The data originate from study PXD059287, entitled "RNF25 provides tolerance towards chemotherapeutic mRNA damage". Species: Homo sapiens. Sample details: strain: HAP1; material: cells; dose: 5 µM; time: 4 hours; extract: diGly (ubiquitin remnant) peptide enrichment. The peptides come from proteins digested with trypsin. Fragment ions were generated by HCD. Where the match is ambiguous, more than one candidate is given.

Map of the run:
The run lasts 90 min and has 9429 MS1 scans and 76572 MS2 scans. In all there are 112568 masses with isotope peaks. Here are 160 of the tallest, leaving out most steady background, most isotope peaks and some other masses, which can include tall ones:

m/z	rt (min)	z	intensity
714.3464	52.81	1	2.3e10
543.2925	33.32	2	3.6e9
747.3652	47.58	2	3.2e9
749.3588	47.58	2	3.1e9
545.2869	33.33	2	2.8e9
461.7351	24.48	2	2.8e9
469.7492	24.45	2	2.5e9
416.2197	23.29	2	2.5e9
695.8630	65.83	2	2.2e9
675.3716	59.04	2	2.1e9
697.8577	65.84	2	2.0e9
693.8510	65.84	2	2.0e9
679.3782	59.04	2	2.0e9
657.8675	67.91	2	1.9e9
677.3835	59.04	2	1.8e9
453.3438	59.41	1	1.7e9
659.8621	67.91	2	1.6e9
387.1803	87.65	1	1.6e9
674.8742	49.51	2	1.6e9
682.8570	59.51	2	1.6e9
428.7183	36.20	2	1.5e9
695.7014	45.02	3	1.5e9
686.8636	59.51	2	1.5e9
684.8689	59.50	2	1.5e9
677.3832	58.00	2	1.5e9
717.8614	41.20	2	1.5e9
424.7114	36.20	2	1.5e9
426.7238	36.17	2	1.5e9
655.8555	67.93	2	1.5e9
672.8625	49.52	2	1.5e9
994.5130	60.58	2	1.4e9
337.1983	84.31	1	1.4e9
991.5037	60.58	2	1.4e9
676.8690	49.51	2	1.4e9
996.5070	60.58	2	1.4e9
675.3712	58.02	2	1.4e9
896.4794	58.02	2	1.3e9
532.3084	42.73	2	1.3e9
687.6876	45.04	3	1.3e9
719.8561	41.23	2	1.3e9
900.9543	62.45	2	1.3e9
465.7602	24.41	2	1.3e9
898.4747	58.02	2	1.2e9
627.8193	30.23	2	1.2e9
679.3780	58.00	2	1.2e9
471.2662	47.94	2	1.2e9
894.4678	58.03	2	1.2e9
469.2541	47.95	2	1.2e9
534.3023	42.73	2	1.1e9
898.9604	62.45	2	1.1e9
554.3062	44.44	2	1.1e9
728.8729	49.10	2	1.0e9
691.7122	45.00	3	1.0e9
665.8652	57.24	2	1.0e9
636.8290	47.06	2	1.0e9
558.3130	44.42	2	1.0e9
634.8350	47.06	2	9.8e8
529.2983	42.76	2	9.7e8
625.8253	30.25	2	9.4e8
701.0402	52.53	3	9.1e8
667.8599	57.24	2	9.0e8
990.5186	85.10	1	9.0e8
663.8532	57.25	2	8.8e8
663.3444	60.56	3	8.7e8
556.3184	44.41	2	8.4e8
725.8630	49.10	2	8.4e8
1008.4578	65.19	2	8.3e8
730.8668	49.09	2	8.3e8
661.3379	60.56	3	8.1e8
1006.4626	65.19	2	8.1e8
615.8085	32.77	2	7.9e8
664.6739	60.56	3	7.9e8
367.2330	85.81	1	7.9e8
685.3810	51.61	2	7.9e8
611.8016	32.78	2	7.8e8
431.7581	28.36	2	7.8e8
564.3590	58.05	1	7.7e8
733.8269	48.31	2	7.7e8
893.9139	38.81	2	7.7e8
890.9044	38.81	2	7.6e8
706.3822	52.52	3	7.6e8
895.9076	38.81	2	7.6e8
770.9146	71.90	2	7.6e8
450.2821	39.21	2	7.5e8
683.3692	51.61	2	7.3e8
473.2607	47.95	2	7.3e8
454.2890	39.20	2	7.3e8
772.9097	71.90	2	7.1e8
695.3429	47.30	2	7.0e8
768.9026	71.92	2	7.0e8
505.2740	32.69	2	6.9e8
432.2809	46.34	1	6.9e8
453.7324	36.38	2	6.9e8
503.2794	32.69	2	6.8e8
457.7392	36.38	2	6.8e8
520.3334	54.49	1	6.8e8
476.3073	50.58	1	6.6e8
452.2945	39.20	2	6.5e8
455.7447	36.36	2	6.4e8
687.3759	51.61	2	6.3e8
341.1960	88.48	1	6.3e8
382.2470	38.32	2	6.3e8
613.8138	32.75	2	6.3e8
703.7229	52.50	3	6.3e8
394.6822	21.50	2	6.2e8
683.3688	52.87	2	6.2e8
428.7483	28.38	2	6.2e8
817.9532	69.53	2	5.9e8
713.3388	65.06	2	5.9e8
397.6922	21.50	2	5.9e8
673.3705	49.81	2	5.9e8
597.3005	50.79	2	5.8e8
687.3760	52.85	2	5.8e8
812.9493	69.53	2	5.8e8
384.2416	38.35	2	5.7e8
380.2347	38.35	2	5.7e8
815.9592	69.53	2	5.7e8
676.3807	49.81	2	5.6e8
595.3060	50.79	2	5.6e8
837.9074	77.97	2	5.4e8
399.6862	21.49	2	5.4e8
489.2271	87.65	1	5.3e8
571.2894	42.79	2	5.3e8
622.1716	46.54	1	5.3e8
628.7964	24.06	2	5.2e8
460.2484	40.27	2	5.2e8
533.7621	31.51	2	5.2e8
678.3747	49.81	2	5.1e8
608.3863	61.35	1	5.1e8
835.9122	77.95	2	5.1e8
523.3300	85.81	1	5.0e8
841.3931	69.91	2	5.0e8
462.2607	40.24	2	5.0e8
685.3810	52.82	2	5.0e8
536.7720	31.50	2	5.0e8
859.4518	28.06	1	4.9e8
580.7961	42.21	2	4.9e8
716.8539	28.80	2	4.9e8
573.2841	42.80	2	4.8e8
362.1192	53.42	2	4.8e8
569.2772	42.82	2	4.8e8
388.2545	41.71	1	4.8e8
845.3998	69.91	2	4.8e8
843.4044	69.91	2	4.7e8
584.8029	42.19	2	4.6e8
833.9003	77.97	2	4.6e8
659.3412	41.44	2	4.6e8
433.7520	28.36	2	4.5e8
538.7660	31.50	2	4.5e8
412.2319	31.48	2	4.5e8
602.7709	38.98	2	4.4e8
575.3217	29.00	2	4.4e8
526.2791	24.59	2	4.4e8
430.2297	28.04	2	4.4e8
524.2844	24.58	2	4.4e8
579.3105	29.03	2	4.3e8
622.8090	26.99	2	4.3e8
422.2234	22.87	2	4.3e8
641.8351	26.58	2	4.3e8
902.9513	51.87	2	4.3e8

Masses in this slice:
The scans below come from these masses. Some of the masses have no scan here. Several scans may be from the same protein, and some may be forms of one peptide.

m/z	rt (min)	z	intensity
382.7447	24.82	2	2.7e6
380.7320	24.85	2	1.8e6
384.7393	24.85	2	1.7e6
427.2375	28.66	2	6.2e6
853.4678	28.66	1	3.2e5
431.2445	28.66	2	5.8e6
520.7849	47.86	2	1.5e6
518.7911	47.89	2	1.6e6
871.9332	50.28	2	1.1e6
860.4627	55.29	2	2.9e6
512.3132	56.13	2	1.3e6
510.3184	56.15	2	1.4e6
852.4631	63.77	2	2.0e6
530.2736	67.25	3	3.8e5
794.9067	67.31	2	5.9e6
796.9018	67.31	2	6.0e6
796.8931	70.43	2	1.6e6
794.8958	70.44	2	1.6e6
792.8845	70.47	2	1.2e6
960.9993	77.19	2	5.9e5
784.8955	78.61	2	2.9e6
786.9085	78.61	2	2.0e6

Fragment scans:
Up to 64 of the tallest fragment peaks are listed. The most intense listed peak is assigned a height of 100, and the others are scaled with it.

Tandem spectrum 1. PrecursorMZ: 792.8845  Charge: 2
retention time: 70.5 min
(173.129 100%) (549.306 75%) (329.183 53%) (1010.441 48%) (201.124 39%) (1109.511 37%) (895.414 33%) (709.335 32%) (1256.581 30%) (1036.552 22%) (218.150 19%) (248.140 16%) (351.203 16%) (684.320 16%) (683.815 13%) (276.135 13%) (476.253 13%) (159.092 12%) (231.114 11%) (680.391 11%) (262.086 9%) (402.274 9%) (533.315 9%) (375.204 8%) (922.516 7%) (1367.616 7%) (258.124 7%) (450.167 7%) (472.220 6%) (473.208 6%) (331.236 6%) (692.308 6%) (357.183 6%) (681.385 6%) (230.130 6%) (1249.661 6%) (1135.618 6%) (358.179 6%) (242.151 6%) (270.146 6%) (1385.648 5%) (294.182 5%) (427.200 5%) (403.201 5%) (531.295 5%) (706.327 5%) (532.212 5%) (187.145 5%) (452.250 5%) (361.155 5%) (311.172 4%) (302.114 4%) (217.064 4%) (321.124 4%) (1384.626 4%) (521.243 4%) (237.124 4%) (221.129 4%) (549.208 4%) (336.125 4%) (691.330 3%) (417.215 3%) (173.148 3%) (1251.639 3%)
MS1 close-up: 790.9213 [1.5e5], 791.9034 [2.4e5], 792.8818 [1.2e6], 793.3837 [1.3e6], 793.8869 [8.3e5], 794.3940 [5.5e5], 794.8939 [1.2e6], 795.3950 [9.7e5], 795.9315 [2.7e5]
Plausible peptides:
* TSM[+15.9949]NVNEIFMAIAK: good, 90%
What each peak is:
* 201.124 = y2-NH3
* 218.150 = y2
* 331.236 = y3
* 336.125 = b3
* 402.274 = y4
* 450.167 = b4
* 532.212 = b5-NH3
* 533.315 = y5
* 680.391 = y6
* 922.516 = y8
* 1036.552 = y9
* 1135.618 = y10
* 1249.661 = y11
* 1367.616 = b12

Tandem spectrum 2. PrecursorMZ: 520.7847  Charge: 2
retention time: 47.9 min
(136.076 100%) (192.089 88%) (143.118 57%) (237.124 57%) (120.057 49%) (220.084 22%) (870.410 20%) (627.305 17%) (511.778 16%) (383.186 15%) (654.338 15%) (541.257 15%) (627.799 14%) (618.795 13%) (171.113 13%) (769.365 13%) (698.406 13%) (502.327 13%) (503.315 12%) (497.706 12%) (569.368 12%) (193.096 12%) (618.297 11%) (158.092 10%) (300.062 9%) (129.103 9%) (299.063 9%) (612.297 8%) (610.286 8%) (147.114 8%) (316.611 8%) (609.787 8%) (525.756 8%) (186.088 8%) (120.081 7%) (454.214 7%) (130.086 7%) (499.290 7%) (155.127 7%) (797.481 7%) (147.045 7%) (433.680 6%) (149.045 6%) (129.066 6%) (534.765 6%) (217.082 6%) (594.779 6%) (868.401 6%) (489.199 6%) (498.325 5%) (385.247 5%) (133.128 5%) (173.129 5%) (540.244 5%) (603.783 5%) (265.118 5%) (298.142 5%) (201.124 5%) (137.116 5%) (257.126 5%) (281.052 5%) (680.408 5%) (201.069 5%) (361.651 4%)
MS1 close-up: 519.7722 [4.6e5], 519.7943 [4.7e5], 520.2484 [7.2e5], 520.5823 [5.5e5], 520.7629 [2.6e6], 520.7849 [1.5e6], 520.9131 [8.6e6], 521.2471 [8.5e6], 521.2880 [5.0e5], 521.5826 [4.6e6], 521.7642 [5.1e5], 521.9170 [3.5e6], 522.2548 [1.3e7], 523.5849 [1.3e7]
Plausible peptides:
* QDVEALLSR[+10.0083]: good, 85%
What each peak is:
* 385.247 = y3
* 498.325 = y4
* 511.778 = p-H2O++
* 569.368 = y5
* 680.408 = y6-H2O
* 698.406 = y6
* 797.481 = y7

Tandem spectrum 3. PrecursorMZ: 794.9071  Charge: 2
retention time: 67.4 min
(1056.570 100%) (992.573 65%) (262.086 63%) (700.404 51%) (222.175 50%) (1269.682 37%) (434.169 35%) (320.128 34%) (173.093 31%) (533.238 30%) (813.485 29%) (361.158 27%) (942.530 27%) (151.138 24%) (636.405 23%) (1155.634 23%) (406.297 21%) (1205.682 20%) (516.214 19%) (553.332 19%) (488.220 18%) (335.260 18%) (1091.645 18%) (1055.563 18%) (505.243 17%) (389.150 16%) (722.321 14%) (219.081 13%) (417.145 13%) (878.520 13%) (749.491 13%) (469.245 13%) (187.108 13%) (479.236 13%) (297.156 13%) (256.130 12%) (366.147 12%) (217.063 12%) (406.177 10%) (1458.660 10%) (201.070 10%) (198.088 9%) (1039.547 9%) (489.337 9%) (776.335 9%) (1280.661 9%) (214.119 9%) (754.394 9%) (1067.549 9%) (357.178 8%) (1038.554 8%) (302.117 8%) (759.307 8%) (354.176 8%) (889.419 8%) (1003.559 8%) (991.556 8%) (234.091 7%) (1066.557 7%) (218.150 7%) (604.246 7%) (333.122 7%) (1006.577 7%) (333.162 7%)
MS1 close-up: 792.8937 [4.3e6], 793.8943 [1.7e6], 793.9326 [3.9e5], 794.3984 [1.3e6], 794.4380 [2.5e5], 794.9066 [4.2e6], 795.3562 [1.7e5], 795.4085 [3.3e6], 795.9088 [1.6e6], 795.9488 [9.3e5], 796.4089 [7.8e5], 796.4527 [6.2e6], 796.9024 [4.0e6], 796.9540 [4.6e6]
Plausible peptides:
* TSMNVNEIFM[+15.9949]AIAK[+4.0251]: firm, 99%
What each peak is:
* 151.138 = y1
* 201.070 = internal SM-H2O
* 214.119 = internal NV
* 219.081 = internal SM
* 222.175 = y2
* 302.117 = b3-H2O
* 320.128 = b3
* 333.122 = internal SMN
* 335.260 = y3
* 357.178 = internal NEI
* 366.147 = internal FM[+15.9949]A
* 406.177 = a4
* 406.297 = y4
* 417.145 = b4-NH3
* 434.169 = b4
* 479.236 = internal IFM[+15.9949]A
* 489.337 = y5-CH4SO
* 505.243 = a5
* 516.214 = b5-NH3
* 533.238 = b5
* 553.332 = y5
* 636.405 = y6-CH4SO
* 700.404 = y6
* 749.491 = y7-CH4SO
* 813.485 = y7
* 942.530 = y8
* 992.573 = y9-CH4SO
* 1038.554 = y9-H2O
* 1039.547 = y9-NH3
* 1056.570 = y9
* 1091.645 = y10-CH4SO
* 1155.634 = y10
* 1205.682 = y11-CH4SO
* 1269.682 = y11

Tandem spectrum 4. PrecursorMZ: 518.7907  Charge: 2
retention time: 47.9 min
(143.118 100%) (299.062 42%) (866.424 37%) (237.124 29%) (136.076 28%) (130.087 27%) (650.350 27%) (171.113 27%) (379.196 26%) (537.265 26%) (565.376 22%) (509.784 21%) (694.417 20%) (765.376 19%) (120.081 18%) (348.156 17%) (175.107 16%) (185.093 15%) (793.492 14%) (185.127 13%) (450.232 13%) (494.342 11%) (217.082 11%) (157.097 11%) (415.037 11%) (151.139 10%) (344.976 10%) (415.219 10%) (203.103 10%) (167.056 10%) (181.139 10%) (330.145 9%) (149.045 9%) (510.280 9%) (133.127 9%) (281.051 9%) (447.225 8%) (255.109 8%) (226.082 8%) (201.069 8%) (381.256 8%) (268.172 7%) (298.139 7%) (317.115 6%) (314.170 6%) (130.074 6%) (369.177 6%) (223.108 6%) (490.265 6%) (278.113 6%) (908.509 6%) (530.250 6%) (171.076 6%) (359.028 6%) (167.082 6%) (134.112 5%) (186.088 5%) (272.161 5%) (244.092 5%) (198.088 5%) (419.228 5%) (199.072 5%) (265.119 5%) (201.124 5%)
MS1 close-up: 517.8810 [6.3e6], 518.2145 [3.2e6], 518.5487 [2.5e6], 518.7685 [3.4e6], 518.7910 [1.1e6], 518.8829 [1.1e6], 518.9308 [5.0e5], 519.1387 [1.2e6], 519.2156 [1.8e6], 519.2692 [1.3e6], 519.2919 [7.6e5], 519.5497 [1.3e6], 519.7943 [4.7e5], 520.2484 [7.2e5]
Relative to scan 2, this peptide measures about 3.99 Da lighter. Shifted by that mass: scan 2's y3 to 381.256, y4 to 494.342, y5 to 565.376, y6 to 694.417, y7 to 793.492.
Plausible peptides:
* QDVEALLSR[+6.0201]: firm, 99%
What each peak is:
* 181.139 = y1
* 226.082 = b2-H2O
* 244.092 = b2
* 268.172 = y2
* 381.256 = y3
* 494.342 = y4
* 509.784 = p-H2O++
* 510.280 = p-NH3++
* 565.376 = y5
* 694.417 = y6
* 793.492 = y7
* 908.509 = y8

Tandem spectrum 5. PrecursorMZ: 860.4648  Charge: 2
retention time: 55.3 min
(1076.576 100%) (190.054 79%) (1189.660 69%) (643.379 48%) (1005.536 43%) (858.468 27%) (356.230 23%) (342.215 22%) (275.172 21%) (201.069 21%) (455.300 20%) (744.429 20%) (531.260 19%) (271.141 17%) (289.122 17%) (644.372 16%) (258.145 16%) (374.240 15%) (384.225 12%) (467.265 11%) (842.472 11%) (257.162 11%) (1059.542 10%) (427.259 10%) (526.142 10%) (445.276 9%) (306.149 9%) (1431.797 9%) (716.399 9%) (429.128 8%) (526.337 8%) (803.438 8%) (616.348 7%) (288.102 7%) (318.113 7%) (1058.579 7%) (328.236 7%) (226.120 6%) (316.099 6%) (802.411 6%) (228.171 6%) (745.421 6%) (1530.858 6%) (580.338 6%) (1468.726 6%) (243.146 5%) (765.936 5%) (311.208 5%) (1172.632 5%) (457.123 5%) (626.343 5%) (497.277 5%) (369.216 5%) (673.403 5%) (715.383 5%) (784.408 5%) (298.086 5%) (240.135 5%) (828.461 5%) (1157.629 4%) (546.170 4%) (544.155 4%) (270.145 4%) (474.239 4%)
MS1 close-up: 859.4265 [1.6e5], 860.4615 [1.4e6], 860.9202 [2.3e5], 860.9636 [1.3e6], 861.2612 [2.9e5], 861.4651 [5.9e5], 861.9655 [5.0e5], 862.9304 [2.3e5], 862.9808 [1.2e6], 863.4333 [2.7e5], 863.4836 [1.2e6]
Plausible peptides:
* [+42.0106]-M[+15.9949]VK[+114.0429]IAFNTPTAVQK: firm, 99%
What each peak is:
* 190.054 = b1
* 257.162 = y2-H2O
* 258.145 = y2-NH3
* 270.145 = internal PTA
* 275.172 = y2
* 289.122 = b2
* 342.215 = internal VK[+114.0429]
* 356.230 = y3-H2O
* 369.216 = internal PTAV
* 374.240 = y3
* 445.276 = y4
* 455.300 = internal VK[+114.0429]I
* 467.265 = b3-CH4SO
* 526.337 = internal VK[+114.0429]IA
* 531.260 = b3
* 643.379 = y6
* 715.383 = b5
* 716.399 = y12++
* 744.429 = y7
* 765.936 = y13++
* 828.461 = p-CH4SO++
* 858.468 = y8
* 1005.536 = y9
* 1076.576 = y10
* 1172.632 = y11-NH3
* 1189.660 = y11
* 1431.797 = y12
* 1530.858 = y13

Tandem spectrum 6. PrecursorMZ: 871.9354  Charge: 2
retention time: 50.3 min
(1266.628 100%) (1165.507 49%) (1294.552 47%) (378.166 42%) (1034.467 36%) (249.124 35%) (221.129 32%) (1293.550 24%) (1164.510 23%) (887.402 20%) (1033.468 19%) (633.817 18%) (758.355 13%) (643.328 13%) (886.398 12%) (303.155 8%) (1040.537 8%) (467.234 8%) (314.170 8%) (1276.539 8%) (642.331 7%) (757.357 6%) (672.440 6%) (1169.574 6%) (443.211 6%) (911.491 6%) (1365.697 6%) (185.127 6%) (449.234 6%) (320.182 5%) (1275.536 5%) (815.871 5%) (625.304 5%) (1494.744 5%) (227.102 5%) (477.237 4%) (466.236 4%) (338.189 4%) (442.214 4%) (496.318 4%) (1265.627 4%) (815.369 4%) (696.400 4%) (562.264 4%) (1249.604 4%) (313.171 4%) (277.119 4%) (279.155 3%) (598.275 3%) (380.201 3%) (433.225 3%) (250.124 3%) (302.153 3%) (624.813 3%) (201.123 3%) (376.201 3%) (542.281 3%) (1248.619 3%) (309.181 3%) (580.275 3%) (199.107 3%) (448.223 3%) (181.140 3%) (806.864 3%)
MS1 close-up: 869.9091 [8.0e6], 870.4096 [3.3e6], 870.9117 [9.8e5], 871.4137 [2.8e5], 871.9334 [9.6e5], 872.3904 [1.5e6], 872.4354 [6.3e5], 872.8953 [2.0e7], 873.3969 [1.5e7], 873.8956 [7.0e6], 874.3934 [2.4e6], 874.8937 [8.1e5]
Plausible peptides:
* TFEVPEENTAETITR[+6.0201]: firm, 99%
What each peak is:
* 181.140 = y1
* 199.107 = internal PE-CO
* 221.129 = a2
* 227.102 = internal PE
* 249.124 = b2
* 277.119 = internal FE
* 378.166 = b3
* 477.237 = b4
* 496.318 = y4
* 624.813 = y11-H2O++
* 625.304 = y11-NH3++
* 633.817 = y11++
* 696.400 = y6
* 911.491 = y8
* 1040.537 = y9
* 1169.574 = y10
* 1248.619 = y11-H2O
* 1249.604 = y11-NH3
* 1266.628 = y11
* 1365.697 = y12
* 1494.744 = y13

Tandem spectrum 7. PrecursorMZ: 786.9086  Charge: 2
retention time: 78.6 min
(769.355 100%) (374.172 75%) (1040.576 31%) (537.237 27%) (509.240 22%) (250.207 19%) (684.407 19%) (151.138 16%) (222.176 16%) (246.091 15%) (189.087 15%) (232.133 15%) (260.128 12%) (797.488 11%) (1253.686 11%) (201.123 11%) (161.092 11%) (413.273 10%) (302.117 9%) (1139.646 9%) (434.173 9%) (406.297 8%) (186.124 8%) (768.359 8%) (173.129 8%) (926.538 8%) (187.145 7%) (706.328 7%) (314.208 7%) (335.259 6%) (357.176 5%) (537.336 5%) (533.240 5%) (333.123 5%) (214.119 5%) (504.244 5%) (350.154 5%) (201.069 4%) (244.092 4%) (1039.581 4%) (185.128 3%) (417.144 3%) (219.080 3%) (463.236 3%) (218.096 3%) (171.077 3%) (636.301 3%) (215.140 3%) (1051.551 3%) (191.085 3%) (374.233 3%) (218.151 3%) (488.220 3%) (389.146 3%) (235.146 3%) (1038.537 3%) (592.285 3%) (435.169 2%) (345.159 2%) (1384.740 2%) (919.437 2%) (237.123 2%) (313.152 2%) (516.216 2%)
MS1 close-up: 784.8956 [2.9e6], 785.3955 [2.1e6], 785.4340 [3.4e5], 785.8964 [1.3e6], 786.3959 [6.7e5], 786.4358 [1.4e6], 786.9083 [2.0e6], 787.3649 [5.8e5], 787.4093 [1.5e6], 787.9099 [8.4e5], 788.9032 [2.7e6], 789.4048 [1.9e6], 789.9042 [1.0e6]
Compared with scan 3, this peptide measures about 16.00 Da lighter. Shared peaks include that scan's b4, b5, y1, y2, y3 and y4. Moved by the same mass: that scan's y5 to 537.336, y6 to 684.407, y7 to 797.488, y8 to 926.538, y9 to 1040.576.
Plausible peptides:
* TSMNVNEIFMAIAK[+4.0251]: firm, 99%
What each peak is:
* 151.138 = y1
* 161.092 = a2
* 171.077 = b2-H2O
* 189.087 = b2
* 222.176 = y2
* 302.117 = b3-H2O
* 333.123 = internal SMN
* 335.259 = y3
* 345.159 = internal MNV
* 350.154 = internal FMA
* 357.176 = internal NEI
* 406.297 = y4
* 417.144 = b4-NH3
* 434.173 = b4
* 463.236 = internal IFMA
* 504.244 = internal NEIF
* 516.216 = b5-NH3
* 533.240 = b5
* 537.336 = y5
* 684.407 = y6
* 797.488 = y7
* 926.538 = y8
* 1040.576 = y9
* 1139.646 = y10
* 1253.686 = y11
* 1384.740 = y12

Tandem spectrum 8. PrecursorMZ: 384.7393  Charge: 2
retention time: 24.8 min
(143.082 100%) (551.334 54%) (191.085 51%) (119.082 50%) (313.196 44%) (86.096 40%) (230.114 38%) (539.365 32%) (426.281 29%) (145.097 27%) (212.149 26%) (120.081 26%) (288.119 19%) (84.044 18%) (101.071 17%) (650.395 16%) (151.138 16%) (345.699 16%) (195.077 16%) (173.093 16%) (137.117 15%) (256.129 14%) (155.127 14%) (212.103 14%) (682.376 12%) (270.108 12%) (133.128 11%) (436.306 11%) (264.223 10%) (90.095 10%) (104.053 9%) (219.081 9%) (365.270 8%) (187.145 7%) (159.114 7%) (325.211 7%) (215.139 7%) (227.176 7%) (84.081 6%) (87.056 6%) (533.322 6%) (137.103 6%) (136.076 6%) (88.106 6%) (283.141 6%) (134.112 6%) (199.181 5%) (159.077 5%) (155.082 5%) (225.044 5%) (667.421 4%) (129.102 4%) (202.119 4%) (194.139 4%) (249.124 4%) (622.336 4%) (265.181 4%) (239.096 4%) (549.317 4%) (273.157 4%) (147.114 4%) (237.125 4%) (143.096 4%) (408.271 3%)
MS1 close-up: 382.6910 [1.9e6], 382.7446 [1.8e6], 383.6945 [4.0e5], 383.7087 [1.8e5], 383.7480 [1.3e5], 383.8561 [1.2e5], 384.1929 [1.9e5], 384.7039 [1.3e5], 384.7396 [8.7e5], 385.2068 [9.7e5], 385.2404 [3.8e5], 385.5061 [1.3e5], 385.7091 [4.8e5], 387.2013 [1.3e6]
Plausible peptides:
* TQILTGK[+8.0142]: firm, 99%
What each peak is:
* 84.044 = imm Q-NH3
* 86.096 = imm L/I
* 101.071 = imm Q
* 137.117 = y1-H2O
* 155.127 = y1
* 194.139 = y2-H2O
* 202.119 = a2
* 212.103 = b2-H2O
* 212.149 = y2
* 230.114 = b2
* 313.196 = y3
* 325.211 = y6-H2O++
* 408.271 = y4-H2O
* 426.281 = y4
* 539.365 = y5
* 650.395 = y6-NH3
* 667.421 = y6

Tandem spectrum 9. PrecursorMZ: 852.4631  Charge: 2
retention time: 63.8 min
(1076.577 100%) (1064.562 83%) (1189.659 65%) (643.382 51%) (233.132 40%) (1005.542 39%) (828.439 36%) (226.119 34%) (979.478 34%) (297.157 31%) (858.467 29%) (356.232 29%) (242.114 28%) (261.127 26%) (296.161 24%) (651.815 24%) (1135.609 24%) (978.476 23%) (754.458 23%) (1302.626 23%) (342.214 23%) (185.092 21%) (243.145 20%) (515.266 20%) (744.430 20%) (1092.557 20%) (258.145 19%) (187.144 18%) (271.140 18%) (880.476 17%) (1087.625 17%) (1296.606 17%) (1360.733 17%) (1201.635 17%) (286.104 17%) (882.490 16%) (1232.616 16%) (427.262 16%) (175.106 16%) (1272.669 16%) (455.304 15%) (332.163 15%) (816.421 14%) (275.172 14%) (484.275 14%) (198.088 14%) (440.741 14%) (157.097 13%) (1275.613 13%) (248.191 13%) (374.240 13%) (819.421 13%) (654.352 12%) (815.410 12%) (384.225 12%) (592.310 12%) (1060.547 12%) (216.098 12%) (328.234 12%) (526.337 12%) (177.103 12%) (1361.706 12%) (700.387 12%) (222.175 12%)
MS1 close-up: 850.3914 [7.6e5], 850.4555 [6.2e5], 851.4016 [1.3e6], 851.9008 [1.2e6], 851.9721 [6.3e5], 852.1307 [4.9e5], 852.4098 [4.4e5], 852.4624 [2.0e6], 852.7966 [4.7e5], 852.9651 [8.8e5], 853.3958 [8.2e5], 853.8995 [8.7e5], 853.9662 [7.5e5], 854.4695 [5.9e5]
Relative to scan 5, this peptide measures about 16.00 Da lighter. The peaks in common include scan 5's y2, y3, y6, y7, y8, y9, y10 and y11. Shifted by that mass: that scan's b3 to 515.266.
Plausible peptides:
* [+42.0106]-MVK[+114.0429]IAFNTPTAVQK: firm, 99%
What each peak is:
* 258.145 = y2-NH3
* 275.172 = y2
* 356.232 = y3-H2O
* 374.240 = y3
* 515.266 = b3
* 526.337 = internal VK[+114.0429]IA
* 643.382 = y6
* 744.430 = y7
* 828.439 = b6-H2O
* 858.467 = y8
* 1005.542 = y9
* 1076.577 = y10
* 1189.659 = y11

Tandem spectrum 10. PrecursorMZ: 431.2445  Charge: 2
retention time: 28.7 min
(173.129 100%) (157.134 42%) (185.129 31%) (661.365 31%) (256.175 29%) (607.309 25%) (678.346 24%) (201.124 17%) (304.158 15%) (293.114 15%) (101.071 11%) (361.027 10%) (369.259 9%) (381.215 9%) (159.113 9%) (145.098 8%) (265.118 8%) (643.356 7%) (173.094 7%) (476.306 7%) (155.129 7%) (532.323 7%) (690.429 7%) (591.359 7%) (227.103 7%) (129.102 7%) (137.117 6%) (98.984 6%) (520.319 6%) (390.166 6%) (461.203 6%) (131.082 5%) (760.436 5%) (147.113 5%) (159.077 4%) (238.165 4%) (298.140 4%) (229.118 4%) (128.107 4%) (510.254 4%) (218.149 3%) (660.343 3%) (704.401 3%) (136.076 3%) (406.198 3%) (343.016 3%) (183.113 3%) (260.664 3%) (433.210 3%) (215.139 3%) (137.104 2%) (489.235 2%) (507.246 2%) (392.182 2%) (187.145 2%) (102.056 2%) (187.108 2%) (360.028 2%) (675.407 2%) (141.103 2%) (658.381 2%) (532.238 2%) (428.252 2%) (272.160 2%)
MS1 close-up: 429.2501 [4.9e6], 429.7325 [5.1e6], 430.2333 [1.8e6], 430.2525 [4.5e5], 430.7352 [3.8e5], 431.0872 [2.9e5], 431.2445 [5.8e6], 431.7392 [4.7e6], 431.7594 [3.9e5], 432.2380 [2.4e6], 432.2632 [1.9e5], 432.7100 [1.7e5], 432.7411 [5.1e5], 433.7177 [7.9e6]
Plausible peptides:
* TVEYITK[+8.0142]: firm, 99%
What each peak is:
* 102.056 = imm E
* 136.076 = imm Y
* 137.117 = y1-H2O
* 155.129 = y1
* 173.129 = a2
* 183.113 = b2-H2O
* 201.124 = b2
* 238.165 = y2-H2O
* 256.175 = y2
* 369.259 = y3
* 392.182 = internal VEY
* 406.198 = internal EYI
* 507.246 = internal EYIT
* 532.323 = y4
* 643.356 = y5-H2O
* 661.365 = y5
* 760.436 = y6

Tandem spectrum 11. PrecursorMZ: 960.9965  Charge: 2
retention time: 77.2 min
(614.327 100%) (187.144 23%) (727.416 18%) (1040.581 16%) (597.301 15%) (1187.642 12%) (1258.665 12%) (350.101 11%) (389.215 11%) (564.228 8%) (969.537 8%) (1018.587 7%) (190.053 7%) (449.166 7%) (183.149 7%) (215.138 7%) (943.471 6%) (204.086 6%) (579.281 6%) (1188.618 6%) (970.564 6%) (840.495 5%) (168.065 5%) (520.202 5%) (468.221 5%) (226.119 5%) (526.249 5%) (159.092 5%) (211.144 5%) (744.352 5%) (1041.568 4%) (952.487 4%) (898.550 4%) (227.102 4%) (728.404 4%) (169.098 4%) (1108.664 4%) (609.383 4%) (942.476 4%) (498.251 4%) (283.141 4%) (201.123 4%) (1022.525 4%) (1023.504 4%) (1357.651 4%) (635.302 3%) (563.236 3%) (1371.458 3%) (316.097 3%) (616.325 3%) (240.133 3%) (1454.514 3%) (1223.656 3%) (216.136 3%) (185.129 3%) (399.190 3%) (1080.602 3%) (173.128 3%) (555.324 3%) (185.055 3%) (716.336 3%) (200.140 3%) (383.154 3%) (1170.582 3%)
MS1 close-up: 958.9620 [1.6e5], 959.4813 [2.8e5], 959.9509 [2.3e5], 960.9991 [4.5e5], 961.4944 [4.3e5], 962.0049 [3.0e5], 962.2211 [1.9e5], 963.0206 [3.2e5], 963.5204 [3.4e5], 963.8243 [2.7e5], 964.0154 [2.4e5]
Plausible peptides: no reliable match

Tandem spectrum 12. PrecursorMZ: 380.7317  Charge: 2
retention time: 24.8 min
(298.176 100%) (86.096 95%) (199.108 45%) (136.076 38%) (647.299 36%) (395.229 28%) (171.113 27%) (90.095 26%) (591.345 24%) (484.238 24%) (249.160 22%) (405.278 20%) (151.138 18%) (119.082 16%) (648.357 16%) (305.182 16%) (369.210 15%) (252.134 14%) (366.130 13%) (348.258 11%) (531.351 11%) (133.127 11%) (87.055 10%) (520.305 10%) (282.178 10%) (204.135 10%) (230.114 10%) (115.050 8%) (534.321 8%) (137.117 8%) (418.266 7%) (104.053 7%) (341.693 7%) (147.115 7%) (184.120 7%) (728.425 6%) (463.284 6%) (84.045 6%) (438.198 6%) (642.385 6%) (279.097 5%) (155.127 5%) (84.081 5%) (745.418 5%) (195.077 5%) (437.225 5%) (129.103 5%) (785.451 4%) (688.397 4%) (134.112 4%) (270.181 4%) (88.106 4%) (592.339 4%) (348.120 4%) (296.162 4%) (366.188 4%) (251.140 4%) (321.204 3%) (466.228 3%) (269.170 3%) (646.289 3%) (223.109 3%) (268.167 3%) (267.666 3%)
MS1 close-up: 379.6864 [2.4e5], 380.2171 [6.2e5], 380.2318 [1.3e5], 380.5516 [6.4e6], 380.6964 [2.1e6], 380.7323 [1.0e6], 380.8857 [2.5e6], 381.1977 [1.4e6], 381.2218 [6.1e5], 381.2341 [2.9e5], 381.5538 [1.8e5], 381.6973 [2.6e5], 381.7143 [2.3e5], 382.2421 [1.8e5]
Against scan 8, the neutral mass is about 8.02 Da lighter. The peaks in common include that scan's b2. Shifted by that mass: scan 8's y1 to 147.115, y2 to 204.135, y3 to 305.182, y4 to 418.266, y5 to 531.351.
Plausible peptides:
* TQILTGK: firm, 98%
What each peak is:
* 84.045 = imm Q-NH3
* 84.081 = imm K-NH3
* 86.096 = imm L/I
* 129.103 = y1-H2O
* 147.115 = y1
* 204.135 = y2
* 230.114 = b2
* 305.182 = y3
* 321.204 = y6-H2O++
* 418.266 = y4
* 531.351 = y5
* 642.385 = y6-NH3

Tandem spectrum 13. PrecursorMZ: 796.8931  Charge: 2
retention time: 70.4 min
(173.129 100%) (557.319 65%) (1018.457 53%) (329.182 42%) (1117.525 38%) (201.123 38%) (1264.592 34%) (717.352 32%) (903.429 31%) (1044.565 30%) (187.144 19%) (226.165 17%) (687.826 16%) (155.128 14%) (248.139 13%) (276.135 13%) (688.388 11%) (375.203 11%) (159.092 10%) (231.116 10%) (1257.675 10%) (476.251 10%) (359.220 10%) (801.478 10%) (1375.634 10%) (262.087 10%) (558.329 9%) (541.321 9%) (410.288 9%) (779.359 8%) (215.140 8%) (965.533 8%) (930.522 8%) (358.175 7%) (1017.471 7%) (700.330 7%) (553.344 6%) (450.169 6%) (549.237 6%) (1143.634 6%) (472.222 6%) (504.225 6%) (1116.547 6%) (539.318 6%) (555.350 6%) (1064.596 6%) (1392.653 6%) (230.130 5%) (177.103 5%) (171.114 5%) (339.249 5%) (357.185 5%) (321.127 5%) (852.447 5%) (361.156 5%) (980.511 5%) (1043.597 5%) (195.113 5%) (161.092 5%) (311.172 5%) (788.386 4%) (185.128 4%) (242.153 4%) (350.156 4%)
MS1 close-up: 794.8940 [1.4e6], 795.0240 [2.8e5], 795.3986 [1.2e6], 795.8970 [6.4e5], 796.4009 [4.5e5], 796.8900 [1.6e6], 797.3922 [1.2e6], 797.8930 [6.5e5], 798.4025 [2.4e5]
Relative to scan 1, this peptide measures about 8.02 Da heavier. Recurring here: that scan's b4. Moved by the same mass: that scan's y2 to 226.165, y3 to 339.249, y4 to 410.288, y5 to 541.321, y8 to 930.522.
Plausible peptides:
* TSM[+15.9949]NVNEIFMAIAK[+8.0142]: good, 90%
What each peak is:
* 155.128 = y1
* 161.092 = a2
* 226.165 = y2
* 339.249 = y3
* 410.288 = y4
* 450.169 = b4
* 541.321 = y5
* 549.237 = b5
* 688.388 = y6
* 788.386 = p-NH3++
* 801.478 = y7
* 930.522 = y8
* 1044.565 = y9
* 1143.634 = y10
* 1257.675 = y11

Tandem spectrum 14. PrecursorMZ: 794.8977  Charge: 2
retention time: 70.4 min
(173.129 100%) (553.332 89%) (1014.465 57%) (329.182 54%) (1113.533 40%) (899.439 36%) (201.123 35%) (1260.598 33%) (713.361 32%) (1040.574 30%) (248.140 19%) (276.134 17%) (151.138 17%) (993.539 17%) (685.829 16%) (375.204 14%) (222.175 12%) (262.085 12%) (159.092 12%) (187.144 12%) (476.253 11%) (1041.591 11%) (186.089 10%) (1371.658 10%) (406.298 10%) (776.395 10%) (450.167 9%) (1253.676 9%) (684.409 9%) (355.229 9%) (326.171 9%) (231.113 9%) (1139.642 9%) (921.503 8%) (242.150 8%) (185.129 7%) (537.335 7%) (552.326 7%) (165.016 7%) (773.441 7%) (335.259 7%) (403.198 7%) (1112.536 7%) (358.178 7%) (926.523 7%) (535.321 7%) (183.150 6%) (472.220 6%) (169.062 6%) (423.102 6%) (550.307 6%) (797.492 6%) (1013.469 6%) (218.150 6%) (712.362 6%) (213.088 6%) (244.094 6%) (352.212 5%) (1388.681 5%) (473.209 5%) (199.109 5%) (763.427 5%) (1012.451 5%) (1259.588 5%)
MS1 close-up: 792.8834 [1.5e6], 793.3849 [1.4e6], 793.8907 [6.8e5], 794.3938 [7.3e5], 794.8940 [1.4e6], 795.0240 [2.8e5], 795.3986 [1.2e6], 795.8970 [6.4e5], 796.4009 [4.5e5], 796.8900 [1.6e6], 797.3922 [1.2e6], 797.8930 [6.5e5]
The same precursor as scan 3, but 3 min later. A modification may sit on another residue here, which would move the fragments between the two sites. Recurring here: scan 3's y1, y2, y3 and y4.
Plausible peptides:
* TSM[+15.9949]NVNEIFMAIAK[+4.0251]: good, 90%
What each peak is:
* 151.138 = y1
* 222.175 = y2
* 335.259 = y3
* 406.298 = y4
* 450.167 = b4
* 537.335 = y5
* 684.409 = y6
* 797.492 = y7
* 926.523 = y8
* 1040.574 = y9
* 1139.642 = y10
* 1253.676 = y11

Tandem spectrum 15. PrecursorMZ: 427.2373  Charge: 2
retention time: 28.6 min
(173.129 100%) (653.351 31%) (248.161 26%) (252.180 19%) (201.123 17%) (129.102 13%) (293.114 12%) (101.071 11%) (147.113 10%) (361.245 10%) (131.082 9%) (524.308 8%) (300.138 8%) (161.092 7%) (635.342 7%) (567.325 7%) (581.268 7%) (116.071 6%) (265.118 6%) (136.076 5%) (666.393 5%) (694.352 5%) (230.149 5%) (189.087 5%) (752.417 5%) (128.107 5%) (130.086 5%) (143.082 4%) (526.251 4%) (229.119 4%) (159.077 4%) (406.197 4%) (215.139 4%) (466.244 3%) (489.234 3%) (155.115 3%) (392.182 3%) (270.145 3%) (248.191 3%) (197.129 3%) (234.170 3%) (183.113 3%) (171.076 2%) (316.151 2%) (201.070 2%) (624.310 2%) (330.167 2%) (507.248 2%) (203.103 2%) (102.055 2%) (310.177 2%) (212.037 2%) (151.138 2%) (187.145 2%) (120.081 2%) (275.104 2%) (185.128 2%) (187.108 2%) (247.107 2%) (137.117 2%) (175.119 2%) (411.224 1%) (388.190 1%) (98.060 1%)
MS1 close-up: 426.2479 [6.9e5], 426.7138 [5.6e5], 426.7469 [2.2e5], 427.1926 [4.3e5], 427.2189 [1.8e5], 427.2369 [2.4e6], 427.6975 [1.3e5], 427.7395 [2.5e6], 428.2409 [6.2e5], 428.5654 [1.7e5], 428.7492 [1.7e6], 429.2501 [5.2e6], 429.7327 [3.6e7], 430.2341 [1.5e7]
Relative to scan 10, the neutral mass is about 8.01 Da lighter. Shared peaks include scan 10's b2. Moved by the same mass: that scan's y1 to 147.113, y2 to 248.161, y3 to 361.245, y4 to 524.308, y5 to 653.351.
Plausible peptides:
* TVEYITK: firm, 99%
What each peak is:
* 102.055 = imm E
* 129.102 = y1-H2O
* 130.086 = y1-NH3
* 136.076 = imm Y
* 147.113 = y1
* 173.129 = a2
* 183.113 = b2-H2O
* 187.145 = internal IT-CO
* 197.129 = internal IT-H2O
* 201.123 = b2
* 215.139 = internal IT
* 229.119 = internal VE
* 230.149 = y2-H2O
* 248.161 = y2
* 265.118 = internal EY-CO
* 275.104 = internal EY-H2O
* 293.114 = internal EY
* 330.167 = b3
* 361.245 = y3
* 388.190 = internal EYI-H2O
* 392.182 = internal VEY
* 406.197 = internal EYI
* 507.248 = internal EYIT
* 524.308 = y4
* 635.342 = y5-H2O
* 653.351 = y5
* 752.417 = y6

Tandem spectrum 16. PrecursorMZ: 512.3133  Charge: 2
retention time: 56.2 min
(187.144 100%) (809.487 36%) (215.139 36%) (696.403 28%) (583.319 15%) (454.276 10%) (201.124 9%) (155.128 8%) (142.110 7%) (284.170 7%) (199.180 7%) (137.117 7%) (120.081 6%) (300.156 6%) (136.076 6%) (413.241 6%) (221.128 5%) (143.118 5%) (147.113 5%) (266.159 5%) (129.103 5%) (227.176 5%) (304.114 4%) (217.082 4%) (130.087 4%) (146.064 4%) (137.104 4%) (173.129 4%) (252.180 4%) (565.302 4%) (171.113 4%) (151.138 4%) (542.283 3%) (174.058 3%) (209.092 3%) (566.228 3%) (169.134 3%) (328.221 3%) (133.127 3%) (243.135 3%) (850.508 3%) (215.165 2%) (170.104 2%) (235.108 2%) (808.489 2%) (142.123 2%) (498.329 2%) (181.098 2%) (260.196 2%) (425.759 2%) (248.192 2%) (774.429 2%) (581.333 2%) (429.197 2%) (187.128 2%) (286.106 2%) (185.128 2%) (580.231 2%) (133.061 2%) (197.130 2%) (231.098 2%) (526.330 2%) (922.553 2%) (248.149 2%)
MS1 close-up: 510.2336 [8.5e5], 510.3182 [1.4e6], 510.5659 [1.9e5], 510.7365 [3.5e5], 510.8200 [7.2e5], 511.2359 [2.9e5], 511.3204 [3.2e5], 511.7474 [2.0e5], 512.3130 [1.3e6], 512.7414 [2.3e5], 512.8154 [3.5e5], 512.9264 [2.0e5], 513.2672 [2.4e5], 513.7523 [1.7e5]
Plausible peptides:
* TLILEGLEK[+8.0142]: firm, 99%
What each peak is:
* 137.117 = y1-H2O
* 143.118 = internal GL-CO
* 155.128 = y1
* 171.113 = internal GL
* 187.144 = a2
* 197.130 = b2-H2O
* 199.180 = internal LI-CO
* 215.139 = b2
* 227.176 = internal LI
* 243.135 = internal LE
* 266.159 = y2-H2O
* 284.170 = y2
* 300.156 = internal LEG
* 328.221 = b3
* 413.241 = internal ILEG
* 429.197 = internal EGLE
* 454.276 = y4
* 565.302 = y5-H2O
* 583.319 = y5
* 696.403 = y6
* 809.487 = y7

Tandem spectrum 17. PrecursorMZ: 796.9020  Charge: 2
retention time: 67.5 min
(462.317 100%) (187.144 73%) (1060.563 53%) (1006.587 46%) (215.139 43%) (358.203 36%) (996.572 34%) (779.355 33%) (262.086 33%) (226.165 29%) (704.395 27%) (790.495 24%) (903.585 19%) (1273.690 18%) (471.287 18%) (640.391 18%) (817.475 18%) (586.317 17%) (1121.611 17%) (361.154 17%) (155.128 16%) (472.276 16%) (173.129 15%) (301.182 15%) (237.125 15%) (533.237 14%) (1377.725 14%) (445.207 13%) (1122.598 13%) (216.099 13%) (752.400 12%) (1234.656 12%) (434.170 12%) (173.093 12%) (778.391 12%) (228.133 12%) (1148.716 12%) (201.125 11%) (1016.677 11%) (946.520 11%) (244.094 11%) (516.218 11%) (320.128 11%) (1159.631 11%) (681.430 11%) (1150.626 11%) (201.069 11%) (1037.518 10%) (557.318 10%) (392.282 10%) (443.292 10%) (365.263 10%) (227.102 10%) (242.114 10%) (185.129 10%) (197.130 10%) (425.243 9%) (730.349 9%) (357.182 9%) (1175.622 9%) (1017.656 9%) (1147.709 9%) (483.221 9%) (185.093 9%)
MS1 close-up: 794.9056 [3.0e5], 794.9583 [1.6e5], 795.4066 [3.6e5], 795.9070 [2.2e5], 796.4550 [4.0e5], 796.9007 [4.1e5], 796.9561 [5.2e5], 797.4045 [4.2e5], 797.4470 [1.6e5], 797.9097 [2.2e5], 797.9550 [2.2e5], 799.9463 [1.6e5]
Against scan 3, this peptide measures about 3.99 Da heavier. Recurring here: that scan's b3, b4 and b5. Moved by the same mass: that scan's y1 to 155.128, y2 to 226.165, y5 to 557.318, y6 to 704.395, y7 to 817.475.
Plausible peptides:
* TSMNVNEIFM[+15.9949]AIAK[+8.0142]: firm, 99%
What each peak is:
* 155.128 = y1
* 226.165 = y2
* 320.128 = b3
* 434.170 = b4
* 516.218 = b5-NH3
* 533.237 = b5
* 557.318 = y5
* 640.391 = y6-CH4SO
* 704.395 = y6
* 817.475 = y7
* 946.520 = y8
* 1060.563 = y9
* 1159.631 = y10
* 1273.690 = y11

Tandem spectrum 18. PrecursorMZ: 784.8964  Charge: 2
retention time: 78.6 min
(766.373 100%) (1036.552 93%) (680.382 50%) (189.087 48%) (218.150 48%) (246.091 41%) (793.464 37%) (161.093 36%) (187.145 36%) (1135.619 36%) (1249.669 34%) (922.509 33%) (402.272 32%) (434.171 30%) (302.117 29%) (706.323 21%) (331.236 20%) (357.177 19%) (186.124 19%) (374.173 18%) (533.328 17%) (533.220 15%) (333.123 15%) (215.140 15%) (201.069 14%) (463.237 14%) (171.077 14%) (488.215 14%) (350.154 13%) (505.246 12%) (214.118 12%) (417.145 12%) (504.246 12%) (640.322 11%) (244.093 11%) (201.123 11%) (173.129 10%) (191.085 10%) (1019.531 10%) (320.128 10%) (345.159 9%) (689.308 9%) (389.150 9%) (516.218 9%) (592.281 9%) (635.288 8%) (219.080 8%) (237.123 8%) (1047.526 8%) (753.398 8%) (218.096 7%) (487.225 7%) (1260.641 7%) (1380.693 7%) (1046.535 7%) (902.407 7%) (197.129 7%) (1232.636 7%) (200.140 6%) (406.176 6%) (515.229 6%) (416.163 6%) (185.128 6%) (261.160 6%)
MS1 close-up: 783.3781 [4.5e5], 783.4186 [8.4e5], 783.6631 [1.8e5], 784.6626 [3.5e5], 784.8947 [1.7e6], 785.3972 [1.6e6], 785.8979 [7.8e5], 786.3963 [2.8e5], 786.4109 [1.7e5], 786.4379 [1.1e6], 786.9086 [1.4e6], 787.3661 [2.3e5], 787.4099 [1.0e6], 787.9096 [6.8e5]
Against scan 7, the neutral mass is about 4.02 Da lighter. The peaks in common include scan 7's b2 and b4. Shifted by that mass: that scan's y2 to 218.150, y3 to 331.236, y4 to 402.272, y6 to 680.382, y7 to 793.464.
Plausible peptides:
* TSMNVNEIFMAIAK: firm, 99%
What each peak is:
* 161.093 = a2
* 171.077 = b2-H2O
* 185.128 = internal AI
* 186.124 = internal NV-CO
* 189.087 = b2
* 191.085 = internal SM-CO
* 200.140 = y2-H2O
* 201.069 = internal SM-H2O
* 201.123 = y2-NH3
* 214.118 = internal NV
* 218.096 = internal MN-CO
* 218.150 = y2
* 219.080 = internal SM
* 244.093 = internal NE
* 246.091 = internal MN
* 261.160 = internal IF
* 302.117 = b3-H2O
* 320.128 = b3
* 331.236 = y3
* 333.123 = internal SMN
* 345.159 = internal MNV
* 350.154 = internal FMA
* 357.177 = internal NEI
* 402.272 = y4
* 406.176 = a4
* 416.163 = b4-H2O
* 417.145 = b4-NH3
* 434.171 = b4
* 463.237 = internal IFMA
* 504.246 = internal NEIF
* 515.229 = b5-H2O
* 516.218 = b5-NH3
* 680.382 = y6
* 793.464 = y7
* 922.509 = y8
* 1019.531 = y9-NH3
* 1036.552 = y9
* 1135.619 = y10
* 1232.636 = y11-NH3
* 1249.669 = y11
* 1380.693 = y12

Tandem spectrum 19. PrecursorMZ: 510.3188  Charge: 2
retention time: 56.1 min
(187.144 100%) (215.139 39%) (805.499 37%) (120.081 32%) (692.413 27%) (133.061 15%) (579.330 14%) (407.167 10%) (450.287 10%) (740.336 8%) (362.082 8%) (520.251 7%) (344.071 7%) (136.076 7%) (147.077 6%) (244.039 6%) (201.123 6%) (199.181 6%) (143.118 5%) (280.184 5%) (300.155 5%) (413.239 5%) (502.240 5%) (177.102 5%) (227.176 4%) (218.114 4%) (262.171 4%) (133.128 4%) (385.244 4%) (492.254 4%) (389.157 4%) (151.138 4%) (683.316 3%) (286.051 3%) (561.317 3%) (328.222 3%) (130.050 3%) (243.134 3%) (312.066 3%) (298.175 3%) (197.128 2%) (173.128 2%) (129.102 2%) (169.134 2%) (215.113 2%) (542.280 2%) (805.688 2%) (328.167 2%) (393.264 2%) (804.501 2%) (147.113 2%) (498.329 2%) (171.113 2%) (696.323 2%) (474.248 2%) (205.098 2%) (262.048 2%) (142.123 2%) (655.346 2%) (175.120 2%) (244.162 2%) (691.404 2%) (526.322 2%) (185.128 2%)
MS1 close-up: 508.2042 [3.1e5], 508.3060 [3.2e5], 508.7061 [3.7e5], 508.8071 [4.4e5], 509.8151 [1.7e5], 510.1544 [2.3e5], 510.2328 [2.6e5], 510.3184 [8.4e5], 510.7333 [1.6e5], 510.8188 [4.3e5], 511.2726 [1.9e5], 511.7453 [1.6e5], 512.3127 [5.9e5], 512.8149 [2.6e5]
Compared with scan 16, this peptide measures about 3.99 Da lighter. Recurring here: scan 16's b2 and b3. Shifted by that mass: that scan's y1 to 151.138, y2 to 280.184, y4 to 450.287, y5 to 579.330, y6 to 692.413.
Plausible peptides:
* TLILEGLEK[+4.0251]: firm, 99%
What each peak is:
* 133.128 = y1-H2O
* 143.118 = internal GL-CO
* 151.138 = y1
* 171.113 = internal GL
* 187.144 = a2
* 197.128 = b2-H2O
* 199.181 = internal LI-CO
* 215.139 = b2
* 227.176 = internal LI
* 243.134 = internal LE
* 262.171 = y2-H2O
* 280.184 = y2
* 300.155 = internal LEG
* 328.222 = b3
* 393.264 = y3
* 413.239 = internal ILEG
* 450.287 = y4
* 561.317 = y5-H2O
* 579.330 = y5
* 692.413 = y6
* 805.499 = y7

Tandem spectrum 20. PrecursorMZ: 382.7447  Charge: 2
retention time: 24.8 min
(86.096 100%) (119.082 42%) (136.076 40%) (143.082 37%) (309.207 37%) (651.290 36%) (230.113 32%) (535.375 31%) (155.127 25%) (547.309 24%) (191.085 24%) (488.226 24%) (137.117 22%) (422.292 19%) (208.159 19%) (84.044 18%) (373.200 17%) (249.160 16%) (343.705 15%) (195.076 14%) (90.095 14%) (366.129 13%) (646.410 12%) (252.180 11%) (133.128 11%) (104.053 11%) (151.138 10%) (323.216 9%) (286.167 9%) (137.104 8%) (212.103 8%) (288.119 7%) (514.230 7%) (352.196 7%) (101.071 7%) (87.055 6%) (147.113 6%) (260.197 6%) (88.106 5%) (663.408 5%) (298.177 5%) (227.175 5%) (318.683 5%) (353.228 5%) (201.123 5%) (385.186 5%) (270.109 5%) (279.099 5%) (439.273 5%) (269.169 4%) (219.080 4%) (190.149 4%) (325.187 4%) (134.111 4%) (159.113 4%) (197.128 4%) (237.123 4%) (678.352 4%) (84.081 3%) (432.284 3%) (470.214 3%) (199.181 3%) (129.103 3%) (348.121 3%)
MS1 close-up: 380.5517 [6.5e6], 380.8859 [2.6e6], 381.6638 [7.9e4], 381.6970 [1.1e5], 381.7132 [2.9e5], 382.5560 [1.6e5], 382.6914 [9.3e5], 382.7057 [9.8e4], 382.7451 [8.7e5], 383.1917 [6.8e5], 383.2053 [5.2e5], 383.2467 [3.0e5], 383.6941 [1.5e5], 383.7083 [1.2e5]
Against scan 12, this peptide measures about 4.03 Da heavier. Shared peaks include scan 12's b2. Moved by the same mass: scan 12's y1 to 151.138, y2 to 208.159, y3 to 309.207, y4 to 422.292, y5 to 535.375.
Plausible peptides:
* TQILTGK[+4.0251]: firm, 99%
What each peak is:
* 84.044 = imm Q-NH3
* 86.096 = imm L/I
* 101.071 = imm Q
* 133.128 = y1-H2O
* 134.111 = y1-NH3
* 151.138 = y1
* 190.149 = y2-H2O
* 208.159 = y2
* 212.103 = b2-H2O
* 230.113 = b2
* 309.207 = y3
* 323.216 = y6-H2O++
* 325.187 = b3-H2O
* 422.292 = y4
* 535.375 = y5
* 646.410 = y6-NH3

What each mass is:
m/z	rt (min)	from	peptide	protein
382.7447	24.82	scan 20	TQILTGK[+4.0251]	ITM2A
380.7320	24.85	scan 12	TQILTGK	ITM2A
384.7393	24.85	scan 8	TQILTGK[+8.0142]	ITM2A
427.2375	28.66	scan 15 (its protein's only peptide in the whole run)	TVEYITK	MLXIP (rests on one peptide)
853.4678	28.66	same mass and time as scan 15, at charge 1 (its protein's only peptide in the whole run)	TVEYITK	MLXIP (rests on one peptide)
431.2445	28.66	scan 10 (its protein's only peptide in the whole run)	TVEYITK[+8.0142]	MLXIP (rests on one peptide)
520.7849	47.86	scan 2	QDVEALLSR[+10.0083]	ITM2A
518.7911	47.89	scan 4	QDVEALLSR[+6.0201]	ITM2A
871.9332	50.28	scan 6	TFEVPEENTAETITR[+6.0201]	ZBED1
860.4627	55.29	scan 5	[+42.0106]-M[+15.9949]VK[+114.0429]IAFNTPTAVQK	ITM2A
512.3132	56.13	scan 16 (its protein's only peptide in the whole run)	TLILEGLEK[+8.0142]	VWA8 (rests on one peptide)
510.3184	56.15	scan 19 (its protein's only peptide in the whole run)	TLILEGLEK[+4.0251]	VWA8 (rests on one peptide)
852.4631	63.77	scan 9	[+42.0106]-MVK[+114.0429]IAFNTPTAVQK	ITM2A
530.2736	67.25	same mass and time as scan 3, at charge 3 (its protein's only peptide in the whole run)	TSMNVNEIFM[+15.9949]AIAK[+4.0251]	RAB5A (rests on one peptide)
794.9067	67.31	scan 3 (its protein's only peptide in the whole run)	TSMNVNEIFM[+15.9949]AIAK[+4.0251]	RAB5A (rests on one peptide)
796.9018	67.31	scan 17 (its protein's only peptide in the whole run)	TSMNVNEIFM[+15.9949]AIAK[+8.0142]	RAB5A (rests on one peptide)
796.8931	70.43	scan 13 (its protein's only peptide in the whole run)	TSM[+15.9949]NVNEIFMAIAK[+8.0142]	RAB5A (rests on one peptide)
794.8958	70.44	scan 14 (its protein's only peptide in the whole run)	TSM[+15.9949]NVNEIFMAIAK[+4.0251]	RAB5A (rests on one peptide)
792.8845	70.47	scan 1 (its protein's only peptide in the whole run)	TSM[+15.9949]NVNEIFMAIAK	RAB5A (rests on one peptide)
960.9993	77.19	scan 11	no label	-
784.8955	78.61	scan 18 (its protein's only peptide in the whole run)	TSMNVNEIFMAIAK	RAB5A (rests on one peptide)
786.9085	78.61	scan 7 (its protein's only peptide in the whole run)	TSMNVNEIFMAIAK[+4.0251]	RAB5A (rests on one peptide)

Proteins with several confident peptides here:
- Scans 2, 4, 5, 8, 9, 12 and 20: 3 peptides of Integral membrane protein 2A (ITM2A, O43736). These scans cover residues 1-14, 19-27 and 31-37 of its 263 residues.